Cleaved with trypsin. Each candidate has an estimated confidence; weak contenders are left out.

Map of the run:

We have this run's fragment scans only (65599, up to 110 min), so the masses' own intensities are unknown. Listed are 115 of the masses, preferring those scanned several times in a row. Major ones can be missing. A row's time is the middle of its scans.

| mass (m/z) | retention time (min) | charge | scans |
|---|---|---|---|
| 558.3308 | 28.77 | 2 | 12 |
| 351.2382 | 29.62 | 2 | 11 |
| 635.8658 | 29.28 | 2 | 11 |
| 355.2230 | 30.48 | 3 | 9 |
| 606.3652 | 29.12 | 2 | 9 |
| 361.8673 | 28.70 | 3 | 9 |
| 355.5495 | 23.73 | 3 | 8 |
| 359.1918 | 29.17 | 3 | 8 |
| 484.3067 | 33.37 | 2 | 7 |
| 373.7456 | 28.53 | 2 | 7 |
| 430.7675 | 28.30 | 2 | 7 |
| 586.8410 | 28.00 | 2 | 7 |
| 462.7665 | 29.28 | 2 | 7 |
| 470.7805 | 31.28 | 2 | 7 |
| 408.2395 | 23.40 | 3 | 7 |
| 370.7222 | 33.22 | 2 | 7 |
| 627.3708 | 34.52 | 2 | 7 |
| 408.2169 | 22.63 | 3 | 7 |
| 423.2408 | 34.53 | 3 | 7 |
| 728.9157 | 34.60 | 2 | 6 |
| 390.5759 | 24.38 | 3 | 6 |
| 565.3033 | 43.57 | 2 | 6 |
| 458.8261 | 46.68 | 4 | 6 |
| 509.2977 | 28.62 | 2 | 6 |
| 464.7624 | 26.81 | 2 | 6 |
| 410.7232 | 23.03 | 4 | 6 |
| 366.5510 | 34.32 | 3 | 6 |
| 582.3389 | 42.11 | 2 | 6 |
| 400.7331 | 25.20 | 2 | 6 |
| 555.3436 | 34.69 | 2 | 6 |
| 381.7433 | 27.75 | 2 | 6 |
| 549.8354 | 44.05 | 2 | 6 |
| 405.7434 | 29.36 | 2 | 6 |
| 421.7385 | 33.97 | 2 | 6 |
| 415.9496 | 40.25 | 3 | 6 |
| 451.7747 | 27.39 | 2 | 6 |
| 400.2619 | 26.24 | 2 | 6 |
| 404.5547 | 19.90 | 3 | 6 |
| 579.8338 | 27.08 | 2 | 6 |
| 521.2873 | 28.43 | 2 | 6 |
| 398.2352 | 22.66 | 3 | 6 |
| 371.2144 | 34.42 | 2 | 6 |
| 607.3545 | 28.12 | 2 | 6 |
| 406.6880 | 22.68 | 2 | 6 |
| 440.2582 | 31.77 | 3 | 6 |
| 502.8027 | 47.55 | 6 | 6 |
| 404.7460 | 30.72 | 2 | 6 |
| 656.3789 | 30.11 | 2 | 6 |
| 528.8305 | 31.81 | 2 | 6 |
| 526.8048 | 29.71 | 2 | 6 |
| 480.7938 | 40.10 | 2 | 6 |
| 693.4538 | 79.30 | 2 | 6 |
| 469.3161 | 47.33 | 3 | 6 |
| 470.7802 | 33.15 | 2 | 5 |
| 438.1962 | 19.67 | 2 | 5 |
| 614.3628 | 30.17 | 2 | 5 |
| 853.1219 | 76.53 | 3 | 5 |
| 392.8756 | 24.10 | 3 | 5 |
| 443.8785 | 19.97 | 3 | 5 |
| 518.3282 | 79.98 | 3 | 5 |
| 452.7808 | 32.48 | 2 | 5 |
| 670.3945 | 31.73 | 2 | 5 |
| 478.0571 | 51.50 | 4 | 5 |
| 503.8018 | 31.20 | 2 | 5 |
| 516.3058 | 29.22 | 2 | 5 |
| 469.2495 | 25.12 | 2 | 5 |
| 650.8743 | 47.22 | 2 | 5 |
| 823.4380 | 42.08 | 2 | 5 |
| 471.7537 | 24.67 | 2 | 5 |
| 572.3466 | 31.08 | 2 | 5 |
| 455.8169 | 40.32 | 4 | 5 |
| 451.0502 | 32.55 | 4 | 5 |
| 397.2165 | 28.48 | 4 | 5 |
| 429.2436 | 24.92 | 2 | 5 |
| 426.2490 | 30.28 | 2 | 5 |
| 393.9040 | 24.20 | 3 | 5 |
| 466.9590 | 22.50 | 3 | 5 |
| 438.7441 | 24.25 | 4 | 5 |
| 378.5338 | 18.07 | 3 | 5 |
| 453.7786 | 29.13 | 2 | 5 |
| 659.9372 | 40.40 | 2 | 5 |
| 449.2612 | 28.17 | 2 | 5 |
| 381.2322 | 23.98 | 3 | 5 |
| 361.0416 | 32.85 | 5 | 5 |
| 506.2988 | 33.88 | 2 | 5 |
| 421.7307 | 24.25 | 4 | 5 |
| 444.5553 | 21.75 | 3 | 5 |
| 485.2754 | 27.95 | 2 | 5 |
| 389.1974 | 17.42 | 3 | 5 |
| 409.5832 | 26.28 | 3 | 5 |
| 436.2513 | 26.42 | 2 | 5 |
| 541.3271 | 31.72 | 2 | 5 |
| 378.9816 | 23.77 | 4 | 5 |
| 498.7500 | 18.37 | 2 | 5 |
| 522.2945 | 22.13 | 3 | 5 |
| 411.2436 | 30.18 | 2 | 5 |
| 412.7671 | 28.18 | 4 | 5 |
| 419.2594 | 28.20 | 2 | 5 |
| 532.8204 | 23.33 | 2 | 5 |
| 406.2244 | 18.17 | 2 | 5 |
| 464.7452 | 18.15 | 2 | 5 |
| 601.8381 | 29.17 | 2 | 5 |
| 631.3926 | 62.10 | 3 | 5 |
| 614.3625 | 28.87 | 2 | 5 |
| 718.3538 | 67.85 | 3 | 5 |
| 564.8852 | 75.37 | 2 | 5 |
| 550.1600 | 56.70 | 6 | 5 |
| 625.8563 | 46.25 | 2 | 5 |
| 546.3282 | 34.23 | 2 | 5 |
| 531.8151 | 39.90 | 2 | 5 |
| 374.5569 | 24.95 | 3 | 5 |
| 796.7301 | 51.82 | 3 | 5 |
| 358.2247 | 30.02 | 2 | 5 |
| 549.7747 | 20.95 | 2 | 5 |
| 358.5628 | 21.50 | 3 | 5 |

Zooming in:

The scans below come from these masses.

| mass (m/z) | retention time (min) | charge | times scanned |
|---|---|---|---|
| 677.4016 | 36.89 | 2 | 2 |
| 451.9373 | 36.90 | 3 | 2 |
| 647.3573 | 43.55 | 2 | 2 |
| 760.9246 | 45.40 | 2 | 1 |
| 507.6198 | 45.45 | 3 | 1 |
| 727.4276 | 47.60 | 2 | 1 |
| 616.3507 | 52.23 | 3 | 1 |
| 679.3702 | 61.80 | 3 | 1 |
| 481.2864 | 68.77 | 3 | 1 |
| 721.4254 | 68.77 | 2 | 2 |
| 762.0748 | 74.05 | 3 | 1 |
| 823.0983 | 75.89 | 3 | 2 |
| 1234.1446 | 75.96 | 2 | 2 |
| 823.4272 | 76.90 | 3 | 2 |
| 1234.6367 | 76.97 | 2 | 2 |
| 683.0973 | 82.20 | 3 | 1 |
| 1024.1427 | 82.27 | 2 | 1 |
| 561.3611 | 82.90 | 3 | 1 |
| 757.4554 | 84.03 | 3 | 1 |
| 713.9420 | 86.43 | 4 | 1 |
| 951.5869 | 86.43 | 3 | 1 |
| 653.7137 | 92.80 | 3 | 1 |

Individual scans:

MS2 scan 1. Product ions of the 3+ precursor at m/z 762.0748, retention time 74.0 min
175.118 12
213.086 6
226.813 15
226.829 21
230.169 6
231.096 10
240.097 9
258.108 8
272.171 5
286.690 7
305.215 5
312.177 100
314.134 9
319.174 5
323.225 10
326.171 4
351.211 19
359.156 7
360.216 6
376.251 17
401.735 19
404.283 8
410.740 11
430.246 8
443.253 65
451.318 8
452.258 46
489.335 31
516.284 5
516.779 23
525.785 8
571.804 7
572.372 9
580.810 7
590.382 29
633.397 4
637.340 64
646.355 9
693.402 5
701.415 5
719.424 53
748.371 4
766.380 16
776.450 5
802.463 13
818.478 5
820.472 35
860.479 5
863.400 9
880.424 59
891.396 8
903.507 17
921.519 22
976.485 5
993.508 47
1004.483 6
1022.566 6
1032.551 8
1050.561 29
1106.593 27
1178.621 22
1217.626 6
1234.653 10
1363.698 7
Sequence: [+304.2071]-AITETTEQLINEPLDHR
Probability: 99%
Also possible: -
Fragment ions: 312.177 = y2; 637.340 = y5; 880.424 = y7; 719.424 = b4; 993.508 = y8; 820.472 = b5; 489.335 = b2; 590.382 = b3; 1050.561 = b7; 1106.593 = y9; 921.519 = b6; 1178.621 = b8; 376.251 = b1; 903.507 = b6-18; 766.380 = y6; 802.463 = b5-18; 175.118 = y1; 1234.653 = y10; 231.096 = internal TE; 863.400 = y7-17; 572.372 = b3-18; 240.097 = internal EQ-18; 258.108 = internal EQ; 1032.551 = b7-18; 359.156 = internal TEQ; 1363.698 = y11; 1217.626 = y10-17; 1022.566 = a7; 213.086 = internal TE-18; 976.485 = y8-17; 701.415 = b4-18; 305.215 = cleaved tag; 319.174 = y5^2; 326.171 = internal PLD; 748.371 = y6-18

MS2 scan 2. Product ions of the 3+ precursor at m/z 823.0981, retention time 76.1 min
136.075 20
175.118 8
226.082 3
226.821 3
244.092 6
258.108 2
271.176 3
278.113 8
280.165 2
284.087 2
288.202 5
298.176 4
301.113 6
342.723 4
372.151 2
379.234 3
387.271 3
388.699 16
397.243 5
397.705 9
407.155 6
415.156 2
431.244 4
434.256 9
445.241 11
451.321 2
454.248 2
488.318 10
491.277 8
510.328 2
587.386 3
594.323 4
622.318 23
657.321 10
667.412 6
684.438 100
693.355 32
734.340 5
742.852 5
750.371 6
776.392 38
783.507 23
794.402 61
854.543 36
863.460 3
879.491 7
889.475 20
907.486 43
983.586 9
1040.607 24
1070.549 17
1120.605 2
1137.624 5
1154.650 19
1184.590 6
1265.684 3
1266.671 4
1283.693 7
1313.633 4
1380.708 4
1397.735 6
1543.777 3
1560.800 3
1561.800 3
Sequence: [+304.2071]-EGMATIYNENGEAVPVTVLR
Probability: 99%
Also possible: -
Fragment ions: 684.438 = y6; 794.402 = b5; 907.486 = b6; 776.392 = b5-18; 854.543 = y8; 693.355 = b4; 1040.607 = y10; 783.507 = y7; 622.318 = b3; 136.075 = immonium Y; 889.475 = b6-18; 1154.650 = y11; 1070.549 = b7; 488.318 = y4; 983.586 = y9; 434.256 = b1; 491.277 = b2; 278.113 = internal YN; 175.118 = y1; 879.491 = a6; 1283.693 = y12; 244.092 = internal NE; 1397.735 = y13; 301.113 = internal ENG; 667.412 = y6-17; 1184.590 = b8; 407.155 = internal YNE; 1137.624 = y11-17; 288.202 = y2; 397.243 = internal VPVT; 594.323 = a3; 342.723 = y6^2; 298.176 = internal PVT; 1380.708 = y13-17; 1266.671 = y12-17; 1313.633 = b9; 226.082 = internal NE-18; 387.271 = y3; 1561.800 = y14 isotope; 1560.800 = y14; 587.386 = y5; 1543.777 = y14-17; 271.176 = y2-17; 1265.684 = y12-18; 258.108 = internal GEA; 280.165 = internal PVT-18; 372.151 = internal NGEA; 510.328 = internal PVTVL; 415.156 = internal NENG

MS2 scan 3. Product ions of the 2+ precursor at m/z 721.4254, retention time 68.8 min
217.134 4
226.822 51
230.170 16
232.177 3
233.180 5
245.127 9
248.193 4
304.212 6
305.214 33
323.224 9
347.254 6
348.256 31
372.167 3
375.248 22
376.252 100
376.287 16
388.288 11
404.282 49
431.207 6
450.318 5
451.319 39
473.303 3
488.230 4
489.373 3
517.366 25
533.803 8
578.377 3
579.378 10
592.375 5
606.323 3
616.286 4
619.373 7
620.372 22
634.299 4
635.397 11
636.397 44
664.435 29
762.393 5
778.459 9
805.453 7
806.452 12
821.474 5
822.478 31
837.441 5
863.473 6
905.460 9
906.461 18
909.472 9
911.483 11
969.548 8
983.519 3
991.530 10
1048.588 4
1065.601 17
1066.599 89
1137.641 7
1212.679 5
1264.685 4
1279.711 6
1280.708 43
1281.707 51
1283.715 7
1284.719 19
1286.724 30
Sequence: [+304.2071]-APFWGQK[+304.2071]
Probability: 99%
Also possible: -
Fragment ions: 376.252 = b1; 1066.599 = y6; 636.397 = y3; 451.319 = y1; 305.214 = cleaved tag; 348.256 = a1; 822.478 = y4; 620.372 = b3; 806.452 = b4; 579.378 = y2; 991.530 = b6; 245.127 = internal PF; 778.459 = a4; 969.548 = y5; 533.803 = y6^2; 619.373 = y3-17; 805.453 = y4-17; 863.473 = b5; 431.207 = internal PFW; 592.375 = a3; 488.230 = internal PFWG; 217.134 = internal PF-28; 616.286 = internal PFWGQ; 372.167 = internal WGQ; 473.303 = b2

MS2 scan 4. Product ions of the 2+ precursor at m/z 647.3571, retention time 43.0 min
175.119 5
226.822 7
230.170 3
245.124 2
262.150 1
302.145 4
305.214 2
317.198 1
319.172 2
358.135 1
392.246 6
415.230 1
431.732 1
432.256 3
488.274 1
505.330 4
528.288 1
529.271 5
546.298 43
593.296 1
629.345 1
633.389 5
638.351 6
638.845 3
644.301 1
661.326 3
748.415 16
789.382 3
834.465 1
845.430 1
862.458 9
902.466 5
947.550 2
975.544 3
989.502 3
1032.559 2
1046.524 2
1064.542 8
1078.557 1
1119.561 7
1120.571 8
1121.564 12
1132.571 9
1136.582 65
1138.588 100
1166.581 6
Sequence: [+304.2071]-SLQDNLGSR
Probability: 99%
Also possible: -
Fragment ions: 546.298 = y5; 748.415 = b4; 862.458 = b5; 392.246 = b1; 638.351 = precursor-18^2; 175.119 = y1; 633.389 = b3; 902.466 = y8; 529.271 = y5-17; 302.145 = y3-17; 505.330 = b2; 975.544 = b6; 432.256 = y4; 661.326 = y6; 638.845 = precursor-17^2; 789.382 = y7; 319.172 = y3; 245.124 = y2-17; 305.214 = cleaved tag; 1032.559 = b7; 947.550 = a6; 644.301 = y6-17; 834.465 = a5; 415.230 = y4-17; 262.150 = y2; 358.135 = internal QDN; 528.288 = y5-18; 845.430 = b5-17

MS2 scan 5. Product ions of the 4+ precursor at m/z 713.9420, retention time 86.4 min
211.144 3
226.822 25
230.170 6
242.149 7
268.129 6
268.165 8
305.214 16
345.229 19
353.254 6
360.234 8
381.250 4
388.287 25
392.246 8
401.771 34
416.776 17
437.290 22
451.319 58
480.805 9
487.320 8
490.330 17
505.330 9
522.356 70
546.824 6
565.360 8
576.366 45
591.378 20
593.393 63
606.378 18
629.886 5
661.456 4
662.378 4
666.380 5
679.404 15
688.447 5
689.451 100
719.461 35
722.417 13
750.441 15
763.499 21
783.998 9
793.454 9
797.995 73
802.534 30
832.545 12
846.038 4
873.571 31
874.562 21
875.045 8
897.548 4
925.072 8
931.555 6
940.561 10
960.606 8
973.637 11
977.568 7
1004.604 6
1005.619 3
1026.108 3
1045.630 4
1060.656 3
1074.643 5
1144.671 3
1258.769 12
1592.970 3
Sequence: [+304.2071]-SIALLAMTGK[+304.2071]PTSPLGLAAK[+304.2071]
Probability: 99%
Also possible: -
Fragment ions: 689.451 = b4; 797.995 = b10^2; 522.356 = y2; 593.393 = y3; 451.319 = y1; 576.366 = b3; 873.571 = b6; 802.534 = b5; 763.499 = y5; 591.378 = internal TGK[+304.2071]; 345.229 = y4-17^2; 490.330 = internal GK[+304.2071]; 305.214 = cleaved tag; 722.417 = internal MTGK[+304.2071]; 1258.769 = y10; 973.637 = y7; 940.561 = b13^2; 505.330 = b2; 392.246 = b1; 925.072 = y13^2; 487.320 = y7^2; 268.165 = internal PLG; 242.149 = internal GLA; 1004.604 = b7; 931.555 = b13-18^2; 629.886 = y10^2; 1045.630 = b15^2; 661.456 = a4; 846.038 = y11^2; 381.250 = internal PLGL; 211.144 = internal PL; 1144.671 = b9-18; 1026.108 = y15^2
Apparently also in the isolation window: [+304.2071]-STLLLQMAGGLANNK[+304.2071] [z=3] - 565.360 = y2; 606.378 = b3; 679.404 = y3; 719.461 = b4; 750.441 = y4; 832.545 = b5; 960.606 = b6; 977.568 = y7

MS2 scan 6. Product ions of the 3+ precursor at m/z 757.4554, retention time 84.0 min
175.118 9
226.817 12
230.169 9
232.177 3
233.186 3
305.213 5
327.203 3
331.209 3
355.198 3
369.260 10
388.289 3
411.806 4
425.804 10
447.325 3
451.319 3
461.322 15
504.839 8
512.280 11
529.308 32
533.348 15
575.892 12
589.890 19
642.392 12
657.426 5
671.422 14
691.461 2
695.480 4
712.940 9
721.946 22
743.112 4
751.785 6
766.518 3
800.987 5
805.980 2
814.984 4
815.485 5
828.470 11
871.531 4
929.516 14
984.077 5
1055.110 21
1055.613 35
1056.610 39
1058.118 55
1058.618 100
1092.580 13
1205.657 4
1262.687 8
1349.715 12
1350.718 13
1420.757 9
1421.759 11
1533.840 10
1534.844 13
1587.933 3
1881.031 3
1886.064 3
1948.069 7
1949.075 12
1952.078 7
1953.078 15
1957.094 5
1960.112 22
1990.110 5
Sequence: [+304.2071]-K[+304.2071]LASGLYTWLPTGVR
Probability: 99%
Also possible: -
Fragment ions: 529.308 = y5; 721.946 = b8^2; 589.890 = b6^2; 533.348 = b5^2; 461.322 = b3^2; 671.422 = b7^2; 929.516 = y8; 1350.718 = y12 isotope; 1534.844 = y14 isotope; 1092.580 = y9; 1349.715 = y12; 642.392 = y6; 1421.759 = y13 isotope; 512.280 = y5-17; 828.470 = y7; 1533.840 = y14; 425.804 = b2^2; 369.260 = b1^2; 712.940 = b8-18^2; 175.118 = y1; 1420.757 = y13; 1262.687 = y11; 504.839 = b4^2; 751.785 = precursor-17^3; 305.213 = cleaved tag; 815.485 = b9^2 isotope; 871.531 = b10^2; 814.984 = b9^2; 1205.657 = y10; 355.198 = internal PTGV; 331.209 = y3; 805.980 = b9-18^2

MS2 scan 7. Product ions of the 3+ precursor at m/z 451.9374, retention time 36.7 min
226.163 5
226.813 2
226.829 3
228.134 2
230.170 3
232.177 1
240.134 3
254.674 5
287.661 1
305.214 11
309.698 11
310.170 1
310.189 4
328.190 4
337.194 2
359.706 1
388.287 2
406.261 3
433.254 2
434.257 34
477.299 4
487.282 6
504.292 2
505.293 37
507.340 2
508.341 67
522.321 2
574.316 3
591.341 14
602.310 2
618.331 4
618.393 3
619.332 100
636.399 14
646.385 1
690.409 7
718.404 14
Sequence: [+304.2071]-EANVQGK[+304.2071]
Probability: 99%
Also possible: -
Fragment ions: 619.332 = b3; 508.341 = y2; 505.293 = b2; 434.257 = b1; 591.341 = a3; 636.399 = y3; 718.404 = b4; 305.214 = cleaved tag; 690.409 = a4; 487.282 = b2-18; 254.674 = y2^2; 226.163 = y1^2; 310.189 = y3-17^2; 477.299 = a2; 406.261 = a1; 618.393 = y3-18; 602.310 = b3-17; 228.134 = internal VQ

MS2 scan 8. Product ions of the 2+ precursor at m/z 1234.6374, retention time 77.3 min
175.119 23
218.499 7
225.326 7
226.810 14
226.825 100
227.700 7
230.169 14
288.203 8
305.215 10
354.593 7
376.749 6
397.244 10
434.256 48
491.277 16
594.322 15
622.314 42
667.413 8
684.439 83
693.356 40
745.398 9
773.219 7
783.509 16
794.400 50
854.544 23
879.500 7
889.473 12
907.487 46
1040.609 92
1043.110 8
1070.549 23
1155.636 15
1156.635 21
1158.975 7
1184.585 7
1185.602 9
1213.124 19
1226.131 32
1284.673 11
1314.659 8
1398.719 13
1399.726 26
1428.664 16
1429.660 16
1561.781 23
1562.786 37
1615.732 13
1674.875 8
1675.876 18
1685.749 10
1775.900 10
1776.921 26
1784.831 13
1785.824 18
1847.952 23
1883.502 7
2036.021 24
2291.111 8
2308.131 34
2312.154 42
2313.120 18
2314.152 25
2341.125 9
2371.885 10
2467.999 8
Relative to scan 2, this peptide measures about 0.99 Da heavier. Shared peaks include scan 2's b7, b8, y1, y2, y6, y7, y8 and y10. Moved by the same mass: that scan's y11 to 1155.636, y12 to 1284.673, y13 to 1398.719, y14 to 1561.781.
Sequence: [+304.2071]-EGMATIYNEN[+0.9840]GEAVPVTVLR
Probability: 99%
Also possible: -
Fragment ions: 1040.609 = y10; 684.439 = y6; 794.400 = b5; 434.256 = b1; 907.487 = b6; 622.314 = b3; 693.356 = b4; 1562.786 = y14 isotope; 1226.131 = precursor-17^2; 175.119 = y1; 854.544 = y8; 1561.781 = y14; 1070.549 = b7; 1156.635 = y11 isotope; 1785.824 = b14 isotope; 491.277 = b2; 1429.660 = b10 isotope; 1428.664 = b10; 783.509 = y7; 594.322 = a3; 1155.636 = y11; 1784.831 = b14; 1398.719 = y13; 889.473 = b6-18; 1284.673 = y12; 1775.900 = y16; 397.244 = internal VPVT; 1685.749 = b13; 305.215 = cleaved tag; 288.203 = y2; 667.413 = y6-17; 1674.875 = y15; 1184.585 = b8

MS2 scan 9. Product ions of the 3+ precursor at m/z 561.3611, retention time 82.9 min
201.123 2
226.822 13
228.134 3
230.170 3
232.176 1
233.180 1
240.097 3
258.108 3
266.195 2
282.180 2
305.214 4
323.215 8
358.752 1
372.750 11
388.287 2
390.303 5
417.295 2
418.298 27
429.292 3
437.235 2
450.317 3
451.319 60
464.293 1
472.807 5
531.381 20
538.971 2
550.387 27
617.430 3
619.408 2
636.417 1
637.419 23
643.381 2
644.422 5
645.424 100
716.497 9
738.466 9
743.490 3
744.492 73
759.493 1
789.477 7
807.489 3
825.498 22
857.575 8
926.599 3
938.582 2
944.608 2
Sequence: [+304.2071]-IINVISTSVK[+304.2071]
Probability: 95%
Also possible: -
Fragment ions: 645.424 = b3; 744.492 = b4; 451.319 = y1; 550.387 = y2; 418.298 = b1; 637.419 = y3; 825.498 = y5; 531.381 = b2; 738.466 = y4; 716.497 = a4; 857.575 = b5; 390.303 = a1; 305.214 = cleaved tag; 617.430 = a3; 926.599 = b6-18; 807.489 = y5-18; 228.134 = internal IN; 201.123 = internal IS; 944.608 = b6; 619.408 = y3-18; 938.582 = y6

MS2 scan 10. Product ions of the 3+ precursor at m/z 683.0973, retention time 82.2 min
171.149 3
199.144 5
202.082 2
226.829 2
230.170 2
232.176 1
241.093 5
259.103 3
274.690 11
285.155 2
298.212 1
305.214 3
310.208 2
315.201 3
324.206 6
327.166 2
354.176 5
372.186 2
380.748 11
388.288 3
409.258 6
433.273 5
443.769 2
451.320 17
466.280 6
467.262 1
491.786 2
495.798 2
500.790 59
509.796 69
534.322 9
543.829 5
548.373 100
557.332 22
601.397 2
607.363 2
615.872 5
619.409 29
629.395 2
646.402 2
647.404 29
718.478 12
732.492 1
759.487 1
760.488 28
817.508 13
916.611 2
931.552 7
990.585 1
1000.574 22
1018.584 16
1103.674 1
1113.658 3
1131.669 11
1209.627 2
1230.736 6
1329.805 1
Sequence: [+304.2071]-QTLLGNSLVVVAPK[+304.2071]
Probability: 99%
Also possible: -
Fragment ions: 548.373 = y2; 647.404 = b3; 619.409 = y3; 760.488 = b4; 1000.574 = b7-18; 451.320 = y1; 1018.584 = b7; 817.508 = b5; 718.478 = y4; 274.690 = y2^2; 1131.669 = b8; 534.322 = b2; 931.552 = b6; 1230.736 = b9; 241.093 = internal GNS-18; 433.273 = b1; 199.144 = internal VV; 1113.658 = b8-18; 259.103 = internal GNS; 305.214 = cleaved tag; 171.149 = internal VV-28; 916.611 = y6; 285.155 = internal LGN; 310.208 = y3^2; 202.082 = internal NS; 601.397 = y3-18; 629.395 = b3-18; 372.186 = internal LGNS; 1329.805 = b10; 1103.674 = a8; 298.212 = internal VVV; 990.585 = a7; 732.492 = a4

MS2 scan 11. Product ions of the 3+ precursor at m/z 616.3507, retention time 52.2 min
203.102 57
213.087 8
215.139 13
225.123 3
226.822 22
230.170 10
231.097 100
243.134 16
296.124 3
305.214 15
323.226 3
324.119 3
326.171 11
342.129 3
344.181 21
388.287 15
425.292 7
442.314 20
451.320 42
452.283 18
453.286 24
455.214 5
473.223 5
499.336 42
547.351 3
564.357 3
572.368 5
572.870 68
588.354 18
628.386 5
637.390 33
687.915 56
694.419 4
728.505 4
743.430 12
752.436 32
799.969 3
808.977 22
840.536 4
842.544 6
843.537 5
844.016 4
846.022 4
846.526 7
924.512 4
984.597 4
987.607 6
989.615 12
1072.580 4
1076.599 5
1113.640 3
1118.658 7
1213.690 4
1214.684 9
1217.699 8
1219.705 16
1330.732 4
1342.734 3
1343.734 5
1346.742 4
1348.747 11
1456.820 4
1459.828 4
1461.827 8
Sequence: TELETEFNK[+304.2071]K[+304.2071]
Probability: 99%
Also possible: -
Fragment ions: 231.097 = b2; 572.870 = y4^2; 203.102 = a2; 687.915 = y6^2; 499.336 = y3^2; 451.320 = y1; 637.390 = y5^2; 752.436 = y7^2; 808.977 = y8^2; 344.181 = b3; 442.314 = y2^2; 243.134 = internal EL; 305.214 = cleaved tag; 215.139 = internal EL-28; 743.430 = y7-18^2; 326.171 = b3-18; 213.087 = b2-18; 473.223 = b4; 628.386 = y5-18^2; 455.214 = b4-18; 694.419 = internal FNK[+304.2071]; 547.351 = internal NK[+304.2071]; 564.357 = y4-17^2; 225.123 = internal EL-18; 799.969 = y8-18^2

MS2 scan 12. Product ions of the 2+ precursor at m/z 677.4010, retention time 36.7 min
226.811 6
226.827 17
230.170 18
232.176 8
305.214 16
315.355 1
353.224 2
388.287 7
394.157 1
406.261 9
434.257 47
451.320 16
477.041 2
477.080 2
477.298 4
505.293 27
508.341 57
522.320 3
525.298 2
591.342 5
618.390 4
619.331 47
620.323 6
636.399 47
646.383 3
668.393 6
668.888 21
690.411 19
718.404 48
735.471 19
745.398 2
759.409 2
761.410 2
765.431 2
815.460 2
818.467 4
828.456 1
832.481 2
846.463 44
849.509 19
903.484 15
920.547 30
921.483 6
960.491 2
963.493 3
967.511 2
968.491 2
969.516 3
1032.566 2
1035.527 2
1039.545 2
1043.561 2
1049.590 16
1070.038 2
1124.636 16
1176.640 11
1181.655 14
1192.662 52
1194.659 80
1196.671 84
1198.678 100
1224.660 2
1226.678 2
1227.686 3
Same neutral mass as scan 7, at another charge and at about the same time. Shared peaks include scan 7's b1, b2, b3, b4, y2 and y3.
Sequence: [+304.2071]-EANVQGK[+304.2071]
Probability: 99%
Also possible: -
Fragment ions: 508.341 = y2; 718.404 = b4; 636.399 = y3; 619.331 = b3; 434.257 = b1; 846.463 = b5; 920.547 = y6; 505.293 = b2; 668.888 = precursor-17^2; 690.411 = a4; 849.509 = y5; 735.471 = y4; 451.320 = y1; 305.214 = cleaved tag; 903.484 = b6; 406.261 = a1; 668.393 = precursor-18^2; 591.342 = a3; 618.390 = y3-18; 477.298 = a2; 818.467 = a5; 832.481 = y5-17; 828.456 = b5-18

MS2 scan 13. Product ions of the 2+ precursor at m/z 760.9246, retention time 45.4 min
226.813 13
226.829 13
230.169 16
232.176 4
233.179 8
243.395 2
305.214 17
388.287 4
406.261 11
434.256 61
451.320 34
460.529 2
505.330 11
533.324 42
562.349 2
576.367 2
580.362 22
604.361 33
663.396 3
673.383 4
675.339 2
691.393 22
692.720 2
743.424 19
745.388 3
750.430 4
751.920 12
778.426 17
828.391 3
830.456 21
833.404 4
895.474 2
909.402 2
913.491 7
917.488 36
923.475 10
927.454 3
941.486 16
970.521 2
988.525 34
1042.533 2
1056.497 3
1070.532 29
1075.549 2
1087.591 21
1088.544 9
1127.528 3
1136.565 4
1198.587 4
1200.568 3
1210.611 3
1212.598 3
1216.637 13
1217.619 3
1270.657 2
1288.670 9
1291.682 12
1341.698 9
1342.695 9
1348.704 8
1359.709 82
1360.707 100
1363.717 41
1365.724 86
Sequence: [+304.2071]-EVASSYEK[+304.2071]
Probability: 99%
Also possible: -
Fragment ions: 434.256 = b1; 533.324 = b2; 917.488 = y5; 451.320 = y1; 988.525 = y6; 604.361 = b3; 1070.532 = b7; 580.362 = y2; 691.393 = b4; 1087.591 = y7; 830.456 = y4; 743.424 = y3; 778.426 = b5; 305.214 = cleaved tag; 941.486 = b6; 751.920 = precursor-18^2; 505.330 = a2; 406.261 = a1; 923.475 = b6-18; 913.491 = a6; 673.383 = b4-18; 750.430 = a5; 663.396 = a4; 970.521 = y6-18; 576.367 = a3; 562.349 = y2-18; 1042.533 = a7

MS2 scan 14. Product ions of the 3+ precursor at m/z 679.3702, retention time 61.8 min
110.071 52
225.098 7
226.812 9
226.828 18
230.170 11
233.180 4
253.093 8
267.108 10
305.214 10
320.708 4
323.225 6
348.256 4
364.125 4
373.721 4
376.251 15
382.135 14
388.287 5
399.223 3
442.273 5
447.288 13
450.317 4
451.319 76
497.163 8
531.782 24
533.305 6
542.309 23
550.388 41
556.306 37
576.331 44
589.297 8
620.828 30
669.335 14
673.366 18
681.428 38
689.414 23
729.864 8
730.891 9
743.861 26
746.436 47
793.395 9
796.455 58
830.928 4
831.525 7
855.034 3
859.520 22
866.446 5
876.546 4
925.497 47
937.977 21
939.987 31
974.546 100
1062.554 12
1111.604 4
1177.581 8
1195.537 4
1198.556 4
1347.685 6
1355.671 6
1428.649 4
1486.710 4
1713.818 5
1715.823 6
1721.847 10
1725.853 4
Sequence: [+304.2071]-AAELGLDHEDMVK[+304.2071]
Probability: 99%
Also possible: -
Fragment ions: 974.546 = b7; 451.319 = y1; 796.455 = y4; 110.071 = immonium H; 746.436 = b5; 925.497 = y5; 576.331 = b3; 550.388 = y2; 681.428 = y3; 556.306 = b8^2; 620.828 = b9^2; 743.861 = b11^2; 531.782 = y6^2; 689.414 = b4; 859.520 = b6; 673.366 = precursor-18^3; 376.251 = b1; 669.335 = b10-18^2; 382.135 = internal DHE; 447.288 = b2; 1062.554 = y6; 305.214 = cleaved tag; 267.108 = internal HE; 730.891 = y10^2; 793.395 = b12^2; 1177.581 = y7; 497.163 = internal DHED; 253.093 = internal DH; 589.297 = y7^2; 831.525 = a6; 225.098 = internal DH-28; 1347.685 = y9; 1355.671 = b10; 830.928 = y12^2; 364.125 = internal DHE-18; 348.256 = a1; 1111.604 = b8; 1486.710 = b11; 399.223 = internal LGLD

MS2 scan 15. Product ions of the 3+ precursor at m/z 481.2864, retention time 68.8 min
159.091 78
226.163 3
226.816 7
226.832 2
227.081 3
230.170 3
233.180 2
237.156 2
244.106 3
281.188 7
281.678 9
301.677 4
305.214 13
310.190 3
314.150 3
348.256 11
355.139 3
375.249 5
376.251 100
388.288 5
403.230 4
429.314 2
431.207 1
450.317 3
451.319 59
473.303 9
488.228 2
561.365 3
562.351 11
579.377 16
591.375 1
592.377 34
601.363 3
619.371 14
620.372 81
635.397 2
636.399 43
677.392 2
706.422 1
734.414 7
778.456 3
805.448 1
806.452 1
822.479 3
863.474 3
The same neutral mass as scan 3, at another charge and at about the same time. Shared peaks include scan 3's b2, b3, b4, b5, y1, y2, y3 and y4.
Sequence: [+304.2071]-APFWGQK[+304.2071]
Probability: 99%
Also possible: -
Fragment ions: 376.251 = b1; 620.372 = b3; 159.091 = immonium W; 451.319 = y1; 636.399 = y3; 592.377 = a3; 579.377 = y2; 619.371 = y3-17; 305.214 = cleaved tag; 562.351 = y2-17; 348.256 = a1; 473.303 = b2; 281.678 = y2-17^2; 403.230 = y4-17^2; 244.106 = internal WG; 310.190 = y3-17^2; 822.479 = y4; 778.456 = a4; 226.163 = y1^2; 561.365 = y2-18; 863.474 = b5; 488.228 = internal PFWG; 806.452 = b4; 431.207 = internal PFW; 805.448 = y4-17

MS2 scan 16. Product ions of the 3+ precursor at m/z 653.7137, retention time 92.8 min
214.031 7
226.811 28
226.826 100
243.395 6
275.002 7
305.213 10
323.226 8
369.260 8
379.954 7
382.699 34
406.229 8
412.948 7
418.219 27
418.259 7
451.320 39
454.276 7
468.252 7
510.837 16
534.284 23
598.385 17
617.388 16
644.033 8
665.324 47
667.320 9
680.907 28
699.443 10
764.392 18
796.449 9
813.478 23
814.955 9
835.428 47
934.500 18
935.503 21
Sequence: [+304.2071]-DNMVAVLVNTFK[+304.2071]
Probability: 99%
Also possible: -
Fragment ions: 665.324 = b3; 835.428 = b5; 451.320 = y1; 534.284 = b2; 813.478 = y4; 764.392 = b4; 934.500 = b6; 598.385 = y2; 305.213 = cleaved tag; 796.449 = y4-17

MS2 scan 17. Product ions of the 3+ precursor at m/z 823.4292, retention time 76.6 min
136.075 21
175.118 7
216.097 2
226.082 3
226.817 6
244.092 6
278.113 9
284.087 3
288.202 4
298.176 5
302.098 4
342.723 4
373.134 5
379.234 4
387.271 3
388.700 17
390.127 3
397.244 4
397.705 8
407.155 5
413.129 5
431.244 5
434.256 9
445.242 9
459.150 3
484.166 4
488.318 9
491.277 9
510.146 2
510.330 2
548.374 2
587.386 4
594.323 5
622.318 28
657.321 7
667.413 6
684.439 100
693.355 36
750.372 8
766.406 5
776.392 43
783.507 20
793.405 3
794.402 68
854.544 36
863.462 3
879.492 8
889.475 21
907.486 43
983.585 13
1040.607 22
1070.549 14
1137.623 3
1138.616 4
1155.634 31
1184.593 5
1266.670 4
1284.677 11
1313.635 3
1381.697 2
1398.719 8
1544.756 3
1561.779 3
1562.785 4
Same neutral mass as scan 8, at another charge. Shared peaks include scan 8's y6, y7, y8, y10, y11, y12, y13 and y14.
Sequence: [+304.2071]-EGMATIYNEN[+0.9840]GEAVPVTVLR
Probability: 99%
Also possible: -
Fragment ions: 684.439 = y6; 794.402 = b5; 907.486 = b6; 776.392 = b5-18; 693.355 = b4; 854.544 = y8; 1155.634 = y11; 622.318 = b3; 1040.607 = y10; 136.075 = immonium Y; 889.475 = b6-18; 783.507 = y7; 1070.549 = b7; 983.585 = y9; 1284.677 = y12; 488.318 = y4; 434.256 = b1; 491.277 = b2; 278.113 = internal YN; 1398.719 = y13; 879.492 = a6; 175.118 = y1; 667.413 = y6-17; 244.092 = internal NE; 407.155 = internal YNE; 1184.593 = b8; 594.323 = a3; 298.176 = internal PVT; 766.406 = a5; 373.134 = internal N[+0.9840]GEA; 397.244 = internal VPVT; 1138.616 = y11-17; 342.723 = y6^2; 302.098 = internal EN[+0.9840]G; 288.202 = y2; 587.386 = y5; 1266.670 = y12-18; 1562.785 = y14 isotope; 226.082 = internal NE-18; 387.271 = y3; 1561.779 = y14; 1313.635 = b9; 1544.756 = y14-17; 284.087 = internal EN[+0.9840]G-18; 1137.623 = y11-18; 510.330 = internal PVTVL; 1381.697 = y13-17; 216.097 = internal NE-28

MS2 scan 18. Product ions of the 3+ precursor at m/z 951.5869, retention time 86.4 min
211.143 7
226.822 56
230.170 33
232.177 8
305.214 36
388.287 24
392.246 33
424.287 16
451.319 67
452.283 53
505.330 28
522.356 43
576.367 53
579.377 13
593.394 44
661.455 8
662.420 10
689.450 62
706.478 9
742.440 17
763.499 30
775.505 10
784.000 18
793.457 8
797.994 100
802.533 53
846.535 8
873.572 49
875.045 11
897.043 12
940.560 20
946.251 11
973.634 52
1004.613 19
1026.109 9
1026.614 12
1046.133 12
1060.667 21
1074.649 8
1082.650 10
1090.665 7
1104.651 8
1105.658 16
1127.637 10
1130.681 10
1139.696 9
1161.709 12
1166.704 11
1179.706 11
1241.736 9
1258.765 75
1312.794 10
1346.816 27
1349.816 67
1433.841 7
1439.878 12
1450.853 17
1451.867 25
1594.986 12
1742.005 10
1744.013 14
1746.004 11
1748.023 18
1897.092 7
Same neutral mass as scan 5, in a different charge state and at about the same time. Recurring here: scan 5's b13^2, y1, y2, y3, y5, y7, y10 and y15^2.
Sequence: [+304.2071]-SIALLAMTGK[+304.2071]PTSPLGLAAK[+304.2071]
Probability: 99%
Also possible: -
Fragment ions: 797.994 = b10^2; 1258.765 = y10; 451.319 = y1; 689.450 = b4; 576.367 = b3; 802.533 = b5; 452.283 = internal PLGLA; 973.634 = y7; 873.572 = b6; 593.394 = y3; 522.356 = y2; 305.214 = cleaved tag; 392.246 = b1; 763.499 = y5; 505.330 = b2; 1060.667 = y8; 940.560 = b13^2; 1004.613 = b7; 1105.658 = b8; 1594.986 = b10; 897.043 = b12^2; 1026.614 = y15^2 isotope; 1161.709 = y9; 1130.681 = b17^2; 1082.650 = y16^2; 1241.736 = y10-17; 1026.109 = y15^2; 706.478 = y4; 661.455 = a4; 211.143 = internal PL
Apparently also in the isolation window: [+304.2071]-FPLLSANIYQK[+304.2071] [z=2] - 579.377 = y2; 662.420 = b3; 742.440 = y3; 775.505 = b4; 1127.637 = y7; 1450.853 = y10

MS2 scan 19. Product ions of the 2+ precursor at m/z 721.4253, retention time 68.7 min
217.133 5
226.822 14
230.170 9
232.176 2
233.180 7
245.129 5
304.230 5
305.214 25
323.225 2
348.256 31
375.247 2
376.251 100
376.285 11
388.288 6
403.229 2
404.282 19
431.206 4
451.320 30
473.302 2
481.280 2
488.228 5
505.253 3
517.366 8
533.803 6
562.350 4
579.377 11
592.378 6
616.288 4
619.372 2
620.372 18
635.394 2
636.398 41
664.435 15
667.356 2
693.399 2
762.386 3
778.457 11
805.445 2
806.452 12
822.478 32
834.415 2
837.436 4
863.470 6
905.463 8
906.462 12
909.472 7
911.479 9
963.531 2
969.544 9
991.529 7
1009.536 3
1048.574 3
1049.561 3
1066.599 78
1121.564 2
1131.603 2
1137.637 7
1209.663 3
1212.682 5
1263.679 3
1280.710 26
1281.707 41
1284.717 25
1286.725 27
The same precursor as scan 3 and at about the same time. The peaks in common include that scan's b6, y1, y2, y3, y4, y5, y6 and y6^2.
Sequence: [+304.2071]-APFWGQK[+304.2071]
Probability: 99%
Also possible: -
Fragment ions: 376.251 = b1; 1066.599 = y6; 636.398 = y3; 822.478 = y4; 348.256 = a1; 451.320 = y1; 305.214 = cleaved tag; 620.372 = b3; 806.452 = b4; 778.457 = a4; 579.377 = y2; 969.544 = y5; 991.529 = b6; 592.378 = a3; 533.803 = y6^2; 863.470 = b5; 245.129 = internal PF; 488.228 = internal PFWG; 217.133 = internal PF-28; 616.288 = internal PFWGQ; 431.206 = internal PFW; 562.350 = y2-17; 805.445 = y4-17; 473.302 = b2; 963.531 = a6; 619.372 = y3-17; 403.229 = y4-17^2

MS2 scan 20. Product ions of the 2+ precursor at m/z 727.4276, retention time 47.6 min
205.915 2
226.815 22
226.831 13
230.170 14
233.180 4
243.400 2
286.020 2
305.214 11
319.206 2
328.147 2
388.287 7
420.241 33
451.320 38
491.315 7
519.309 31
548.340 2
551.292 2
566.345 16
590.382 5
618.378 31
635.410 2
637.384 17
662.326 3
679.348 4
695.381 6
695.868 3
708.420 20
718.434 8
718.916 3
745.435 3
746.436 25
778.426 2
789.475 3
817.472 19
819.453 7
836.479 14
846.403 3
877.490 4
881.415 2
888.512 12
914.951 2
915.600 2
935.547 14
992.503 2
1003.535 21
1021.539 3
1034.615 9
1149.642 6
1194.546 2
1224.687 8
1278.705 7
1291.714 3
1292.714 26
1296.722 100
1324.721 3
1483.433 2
Sequence: [+304.2071]-DVVQAADK[+304.2071]
Probability: 99%
Also possible: -
Fragment ions: 451.320 = y1; 420.241 = b1; 618.378 = b3; 519.309 = b2; 746.436 = b4; 1003.535 = b7; 708.420 = y4; 817.472 = b5; 637.384 = y3; 566.345 = y2; 935.547 = y6; 836.479 = y5; 888.512 = b6; 305.214 = cleaved tag; 1034.615 = y7; 491.315 = a2; 819.453 = y5-17; 590.382 = a3; 718.916 = precursor-17^2; 789.475 = a5; 548.340 = y2-18

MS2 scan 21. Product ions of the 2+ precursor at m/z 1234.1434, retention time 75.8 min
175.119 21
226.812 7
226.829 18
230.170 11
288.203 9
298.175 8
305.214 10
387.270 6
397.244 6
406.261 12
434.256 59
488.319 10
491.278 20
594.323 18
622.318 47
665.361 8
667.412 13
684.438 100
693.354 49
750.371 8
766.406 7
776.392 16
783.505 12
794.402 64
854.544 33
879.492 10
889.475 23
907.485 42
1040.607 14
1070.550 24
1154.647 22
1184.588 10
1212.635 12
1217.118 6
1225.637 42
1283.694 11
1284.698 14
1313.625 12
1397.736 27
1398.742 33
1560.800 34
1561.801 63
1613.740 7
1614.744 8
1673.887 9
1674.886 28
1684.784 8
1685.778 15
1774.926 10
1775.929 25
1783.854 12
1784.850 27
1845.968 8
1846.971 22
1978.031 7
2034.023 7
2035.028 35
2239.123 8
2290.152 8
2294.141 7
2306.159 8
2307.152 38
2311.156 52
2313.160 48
Same neutral mass as scan 2, in a different charge state and at about the same time. Recurring here: scan 2's y6, y7, y8, y10, y11, y12, y13 and y14.
Sequence: [+304.2071]-EGMATIYNENGEAVPVTVLR
Probability: 99%
Also possible: -
Fragment ions: 684.438 = y6; 794.402 = b5; 1561.801 = y14 isotope; 434.256 = b1; 693.354 = b4; 622.318 = b3; 1225.637 = precursor-17^2; 907.485 = b6; 1560.800 = y14; 854.544 = y8; 1398.742 = y13 isotope; 1397.736 = y13; 1070.550 = b7; 889.475 = b6-18; 1154.647 = y11; 175.119 = y1; 491.278 = b2; 594.323 = a3; 776.392 = b5-18; 1685.778 = b13 isotope; 1040.607 = y10; 1284.698 = y12 isotope; 667.412 = y6-17; 1783.854 = b14; 783.505 = y7; 406.261 = a1; 1313.625 = b9; 1283.694 = y12; 488.319 = y4; 1184.588 = b8; 305.214 = cleaved tag; 1774.926 = y16; 879.492 = a6; 1673.887 = y15; 288.203 = y2; 298.175 = internal PVT; 1614.744 = b12 isotope; 1845.968 = y17; 665.361 = a4; 1684.784 = b13; 1613.740 = b12; 2034.023 = y19; 766.406 = a5; 387.270 = y3; 397.244 = internal VPVT

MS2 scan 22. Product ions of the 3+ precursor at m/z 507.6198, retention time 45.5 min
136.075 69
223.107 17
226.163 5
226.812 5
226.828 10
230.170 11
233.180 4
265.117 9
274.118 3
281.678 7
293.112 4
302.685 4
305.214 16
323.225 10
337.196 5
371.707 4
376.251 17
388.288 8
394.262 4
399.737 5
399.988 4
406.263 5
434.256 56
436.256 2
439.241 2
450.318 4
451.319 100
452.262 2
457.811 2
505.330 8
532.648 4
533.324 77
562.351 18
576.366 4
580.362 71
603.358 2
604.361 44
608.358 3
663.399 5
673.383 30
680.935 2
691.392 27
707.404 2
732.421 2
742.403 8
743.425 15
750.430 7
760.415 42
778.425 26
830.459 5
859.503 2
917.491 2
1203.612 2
The same neutral mass as scan 13, at another charge and at about the same time. Recurring here: that scan's b3, b4, b5, y1, y2, y3, y4 and y5.
Sequence: [+304.2071]-EVASSYEK[+304.2071]
Probability: 99%
Also possible: -
Fragment ions: 451.319 = y1; 533.324 = b2; 580.362 = y2; 136.075 = immonium Y; 434.256 = b1; 604.361 = b3; 760.415 = b5-18; 673.383 = b4-18; 691.392 = b4; 778.425 = b5; 562.351 = y2-18; 305.214 = cleaved tag; 743.425 = y3; 265.117 = internal YE-28; 505.330 = a2; 750.430 = a5; 281.678 = y2-18^2; 406.263 = a1; 226.163 = y1^2; 663.399 = a4; 830.459 = y4; 576.366 = a3; 293.112 = internal YE; 917.491 = y5

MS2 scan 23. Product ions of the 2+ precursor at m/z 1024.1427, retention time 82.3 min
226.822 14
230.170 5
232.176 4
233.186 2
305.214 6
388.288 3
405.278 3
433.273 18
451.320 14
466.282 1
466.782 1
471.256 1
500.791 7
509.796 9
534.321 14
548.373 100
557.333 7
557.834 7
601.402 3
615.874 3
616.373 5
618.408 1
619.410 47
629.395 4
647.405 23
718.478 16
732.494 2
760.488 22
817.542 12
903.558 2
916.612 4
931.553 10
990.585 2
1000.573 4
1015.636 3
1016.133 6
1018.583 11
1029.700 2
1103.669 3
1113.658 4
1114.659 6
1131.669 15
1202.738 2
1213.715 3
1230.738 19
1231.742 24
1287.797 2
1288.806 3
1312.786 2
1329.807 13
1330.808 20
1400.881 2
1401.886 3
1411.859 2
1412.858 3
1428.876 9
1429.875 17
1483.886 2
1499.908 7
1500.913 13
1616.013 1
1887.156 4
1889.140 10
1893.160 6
Same neutral mass as scan 10, at another charge and at about the same time. Shared peaks include that scan's b8, b9, b10, y1, y2, y3, y4 and y6.
Sequence: [+304.2071]-QTLLGNSLVVVAPK[+304.2071]
Probability: 99%
Also possible: -
Fragment ions: 548.373 = y2; 619.410 = y3; 1231.742 = b9 isotope; 647.405 = b3; 760.488 = b4; 1330.808 = b10 isotope; 1230.738 = b9; 433.273 = b1; 718.478 = y4; 1131.669 = b8; 534.321 = b2; 451.320 = y1; 1329.807 = b10; 817.542 = y5; 1018.583 = b7; 931.553 = b6; 1428.876 = b11; 1499.908 = b12; 1016.133 = precursor-17^2 isotope; 305.214 = cleaved tag; 916.612 = y6; 1000.573 = b7-18; 1113.658 = b8-18; 629.395 = b3-18; 1015.636 = precursor-17^2; 1288.806 = y10 isotope; 405.278 = a1; 1213.715 = b9-17; 601.402 = y3-18; 1103.669 = a8; 1412.858 = b11-17 isotope; 732.494 = a4; 1287.797 = y10; 1411.859 = b11-17; 1312.786 = b10-17; 1202.738 = a9; 903.558 = a6; 990.585 = a7; 1029.700 = y7; 1400.881 = y11

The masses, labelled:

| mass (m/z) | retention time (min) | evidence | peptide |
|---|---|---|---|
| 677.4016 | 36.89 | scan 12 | [+304.2071]-EANVQGK[+304.2071] |
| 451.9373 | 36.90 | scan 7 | [+304.2071]-EANVQGK[+304.2071] |
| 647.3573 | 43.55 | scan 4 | [+304.2071]-SLQDNLGSR |
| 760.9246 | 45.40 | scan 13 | [+304.2071]-EVASSYEK[+304.2071] |
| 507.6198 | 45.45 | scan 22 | [+304.2071]-EVASSYEK[+304.2071] |
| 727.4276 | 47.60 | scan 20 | [+304.2071]-DVVQAADK[+304.2071] |
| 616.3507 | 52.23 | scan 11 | TELETEFNK[+304.2071]K[+304.2071] |
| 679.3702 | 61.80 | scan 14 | [+304.2071]-AAELGLDHEDMVK[+304.2071] |
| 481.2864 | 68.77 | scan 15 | [+304.2071]-APFWGQK[+304.2071] |
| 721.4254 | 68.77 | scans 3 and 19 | [+304.2071]-APFWGQK[+304.2071] |
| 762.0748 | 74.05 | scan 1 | [+304.2071]-AITETTEQLINEPLDHR |
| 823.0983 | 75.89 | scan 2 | [+304.2071]-EGMATIYNENGEAVPVTVLR |
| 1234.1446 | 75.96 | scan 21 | [+304.2071]-EGMATIYNENGEAVPVTVLR |
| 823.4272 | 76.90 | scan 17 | [+304.2071]-EGMATIYNEN[+0.9840]GEAVPVTVLR |
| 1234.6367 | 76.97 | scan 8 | [+304.2071]-EGMATIYNEN[+0.9840]GEAVPVTVLR |
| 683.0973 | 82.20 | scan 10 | [+304.2071]-QTLLGNSLVVVAPK[+304.2071] |
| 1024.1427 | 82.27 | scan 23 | [+304.2071]-QTLLGNSLVVVAPK[+304.2071] |
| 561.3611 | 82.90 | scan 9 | [+304.2071]-IINVISTSVK[+304.2071] |
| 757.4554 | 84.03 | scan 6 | [+304.2071]-K[+304.2071]LASGLYTWLPTGVR |
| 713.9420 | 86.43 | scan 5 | [+304.2071]-SIALLAMTGK[+304.2071]PTSPLGLAAK[+304.2071] |
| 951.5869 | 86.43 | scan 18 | [+304.2071]-SIALLAMTGK[+304.2071]PTSPLGLAAK[+304.2071] |
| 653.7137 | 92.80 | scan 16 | [+304.2071]-DNMVAVLVNTFK[+304.2071] |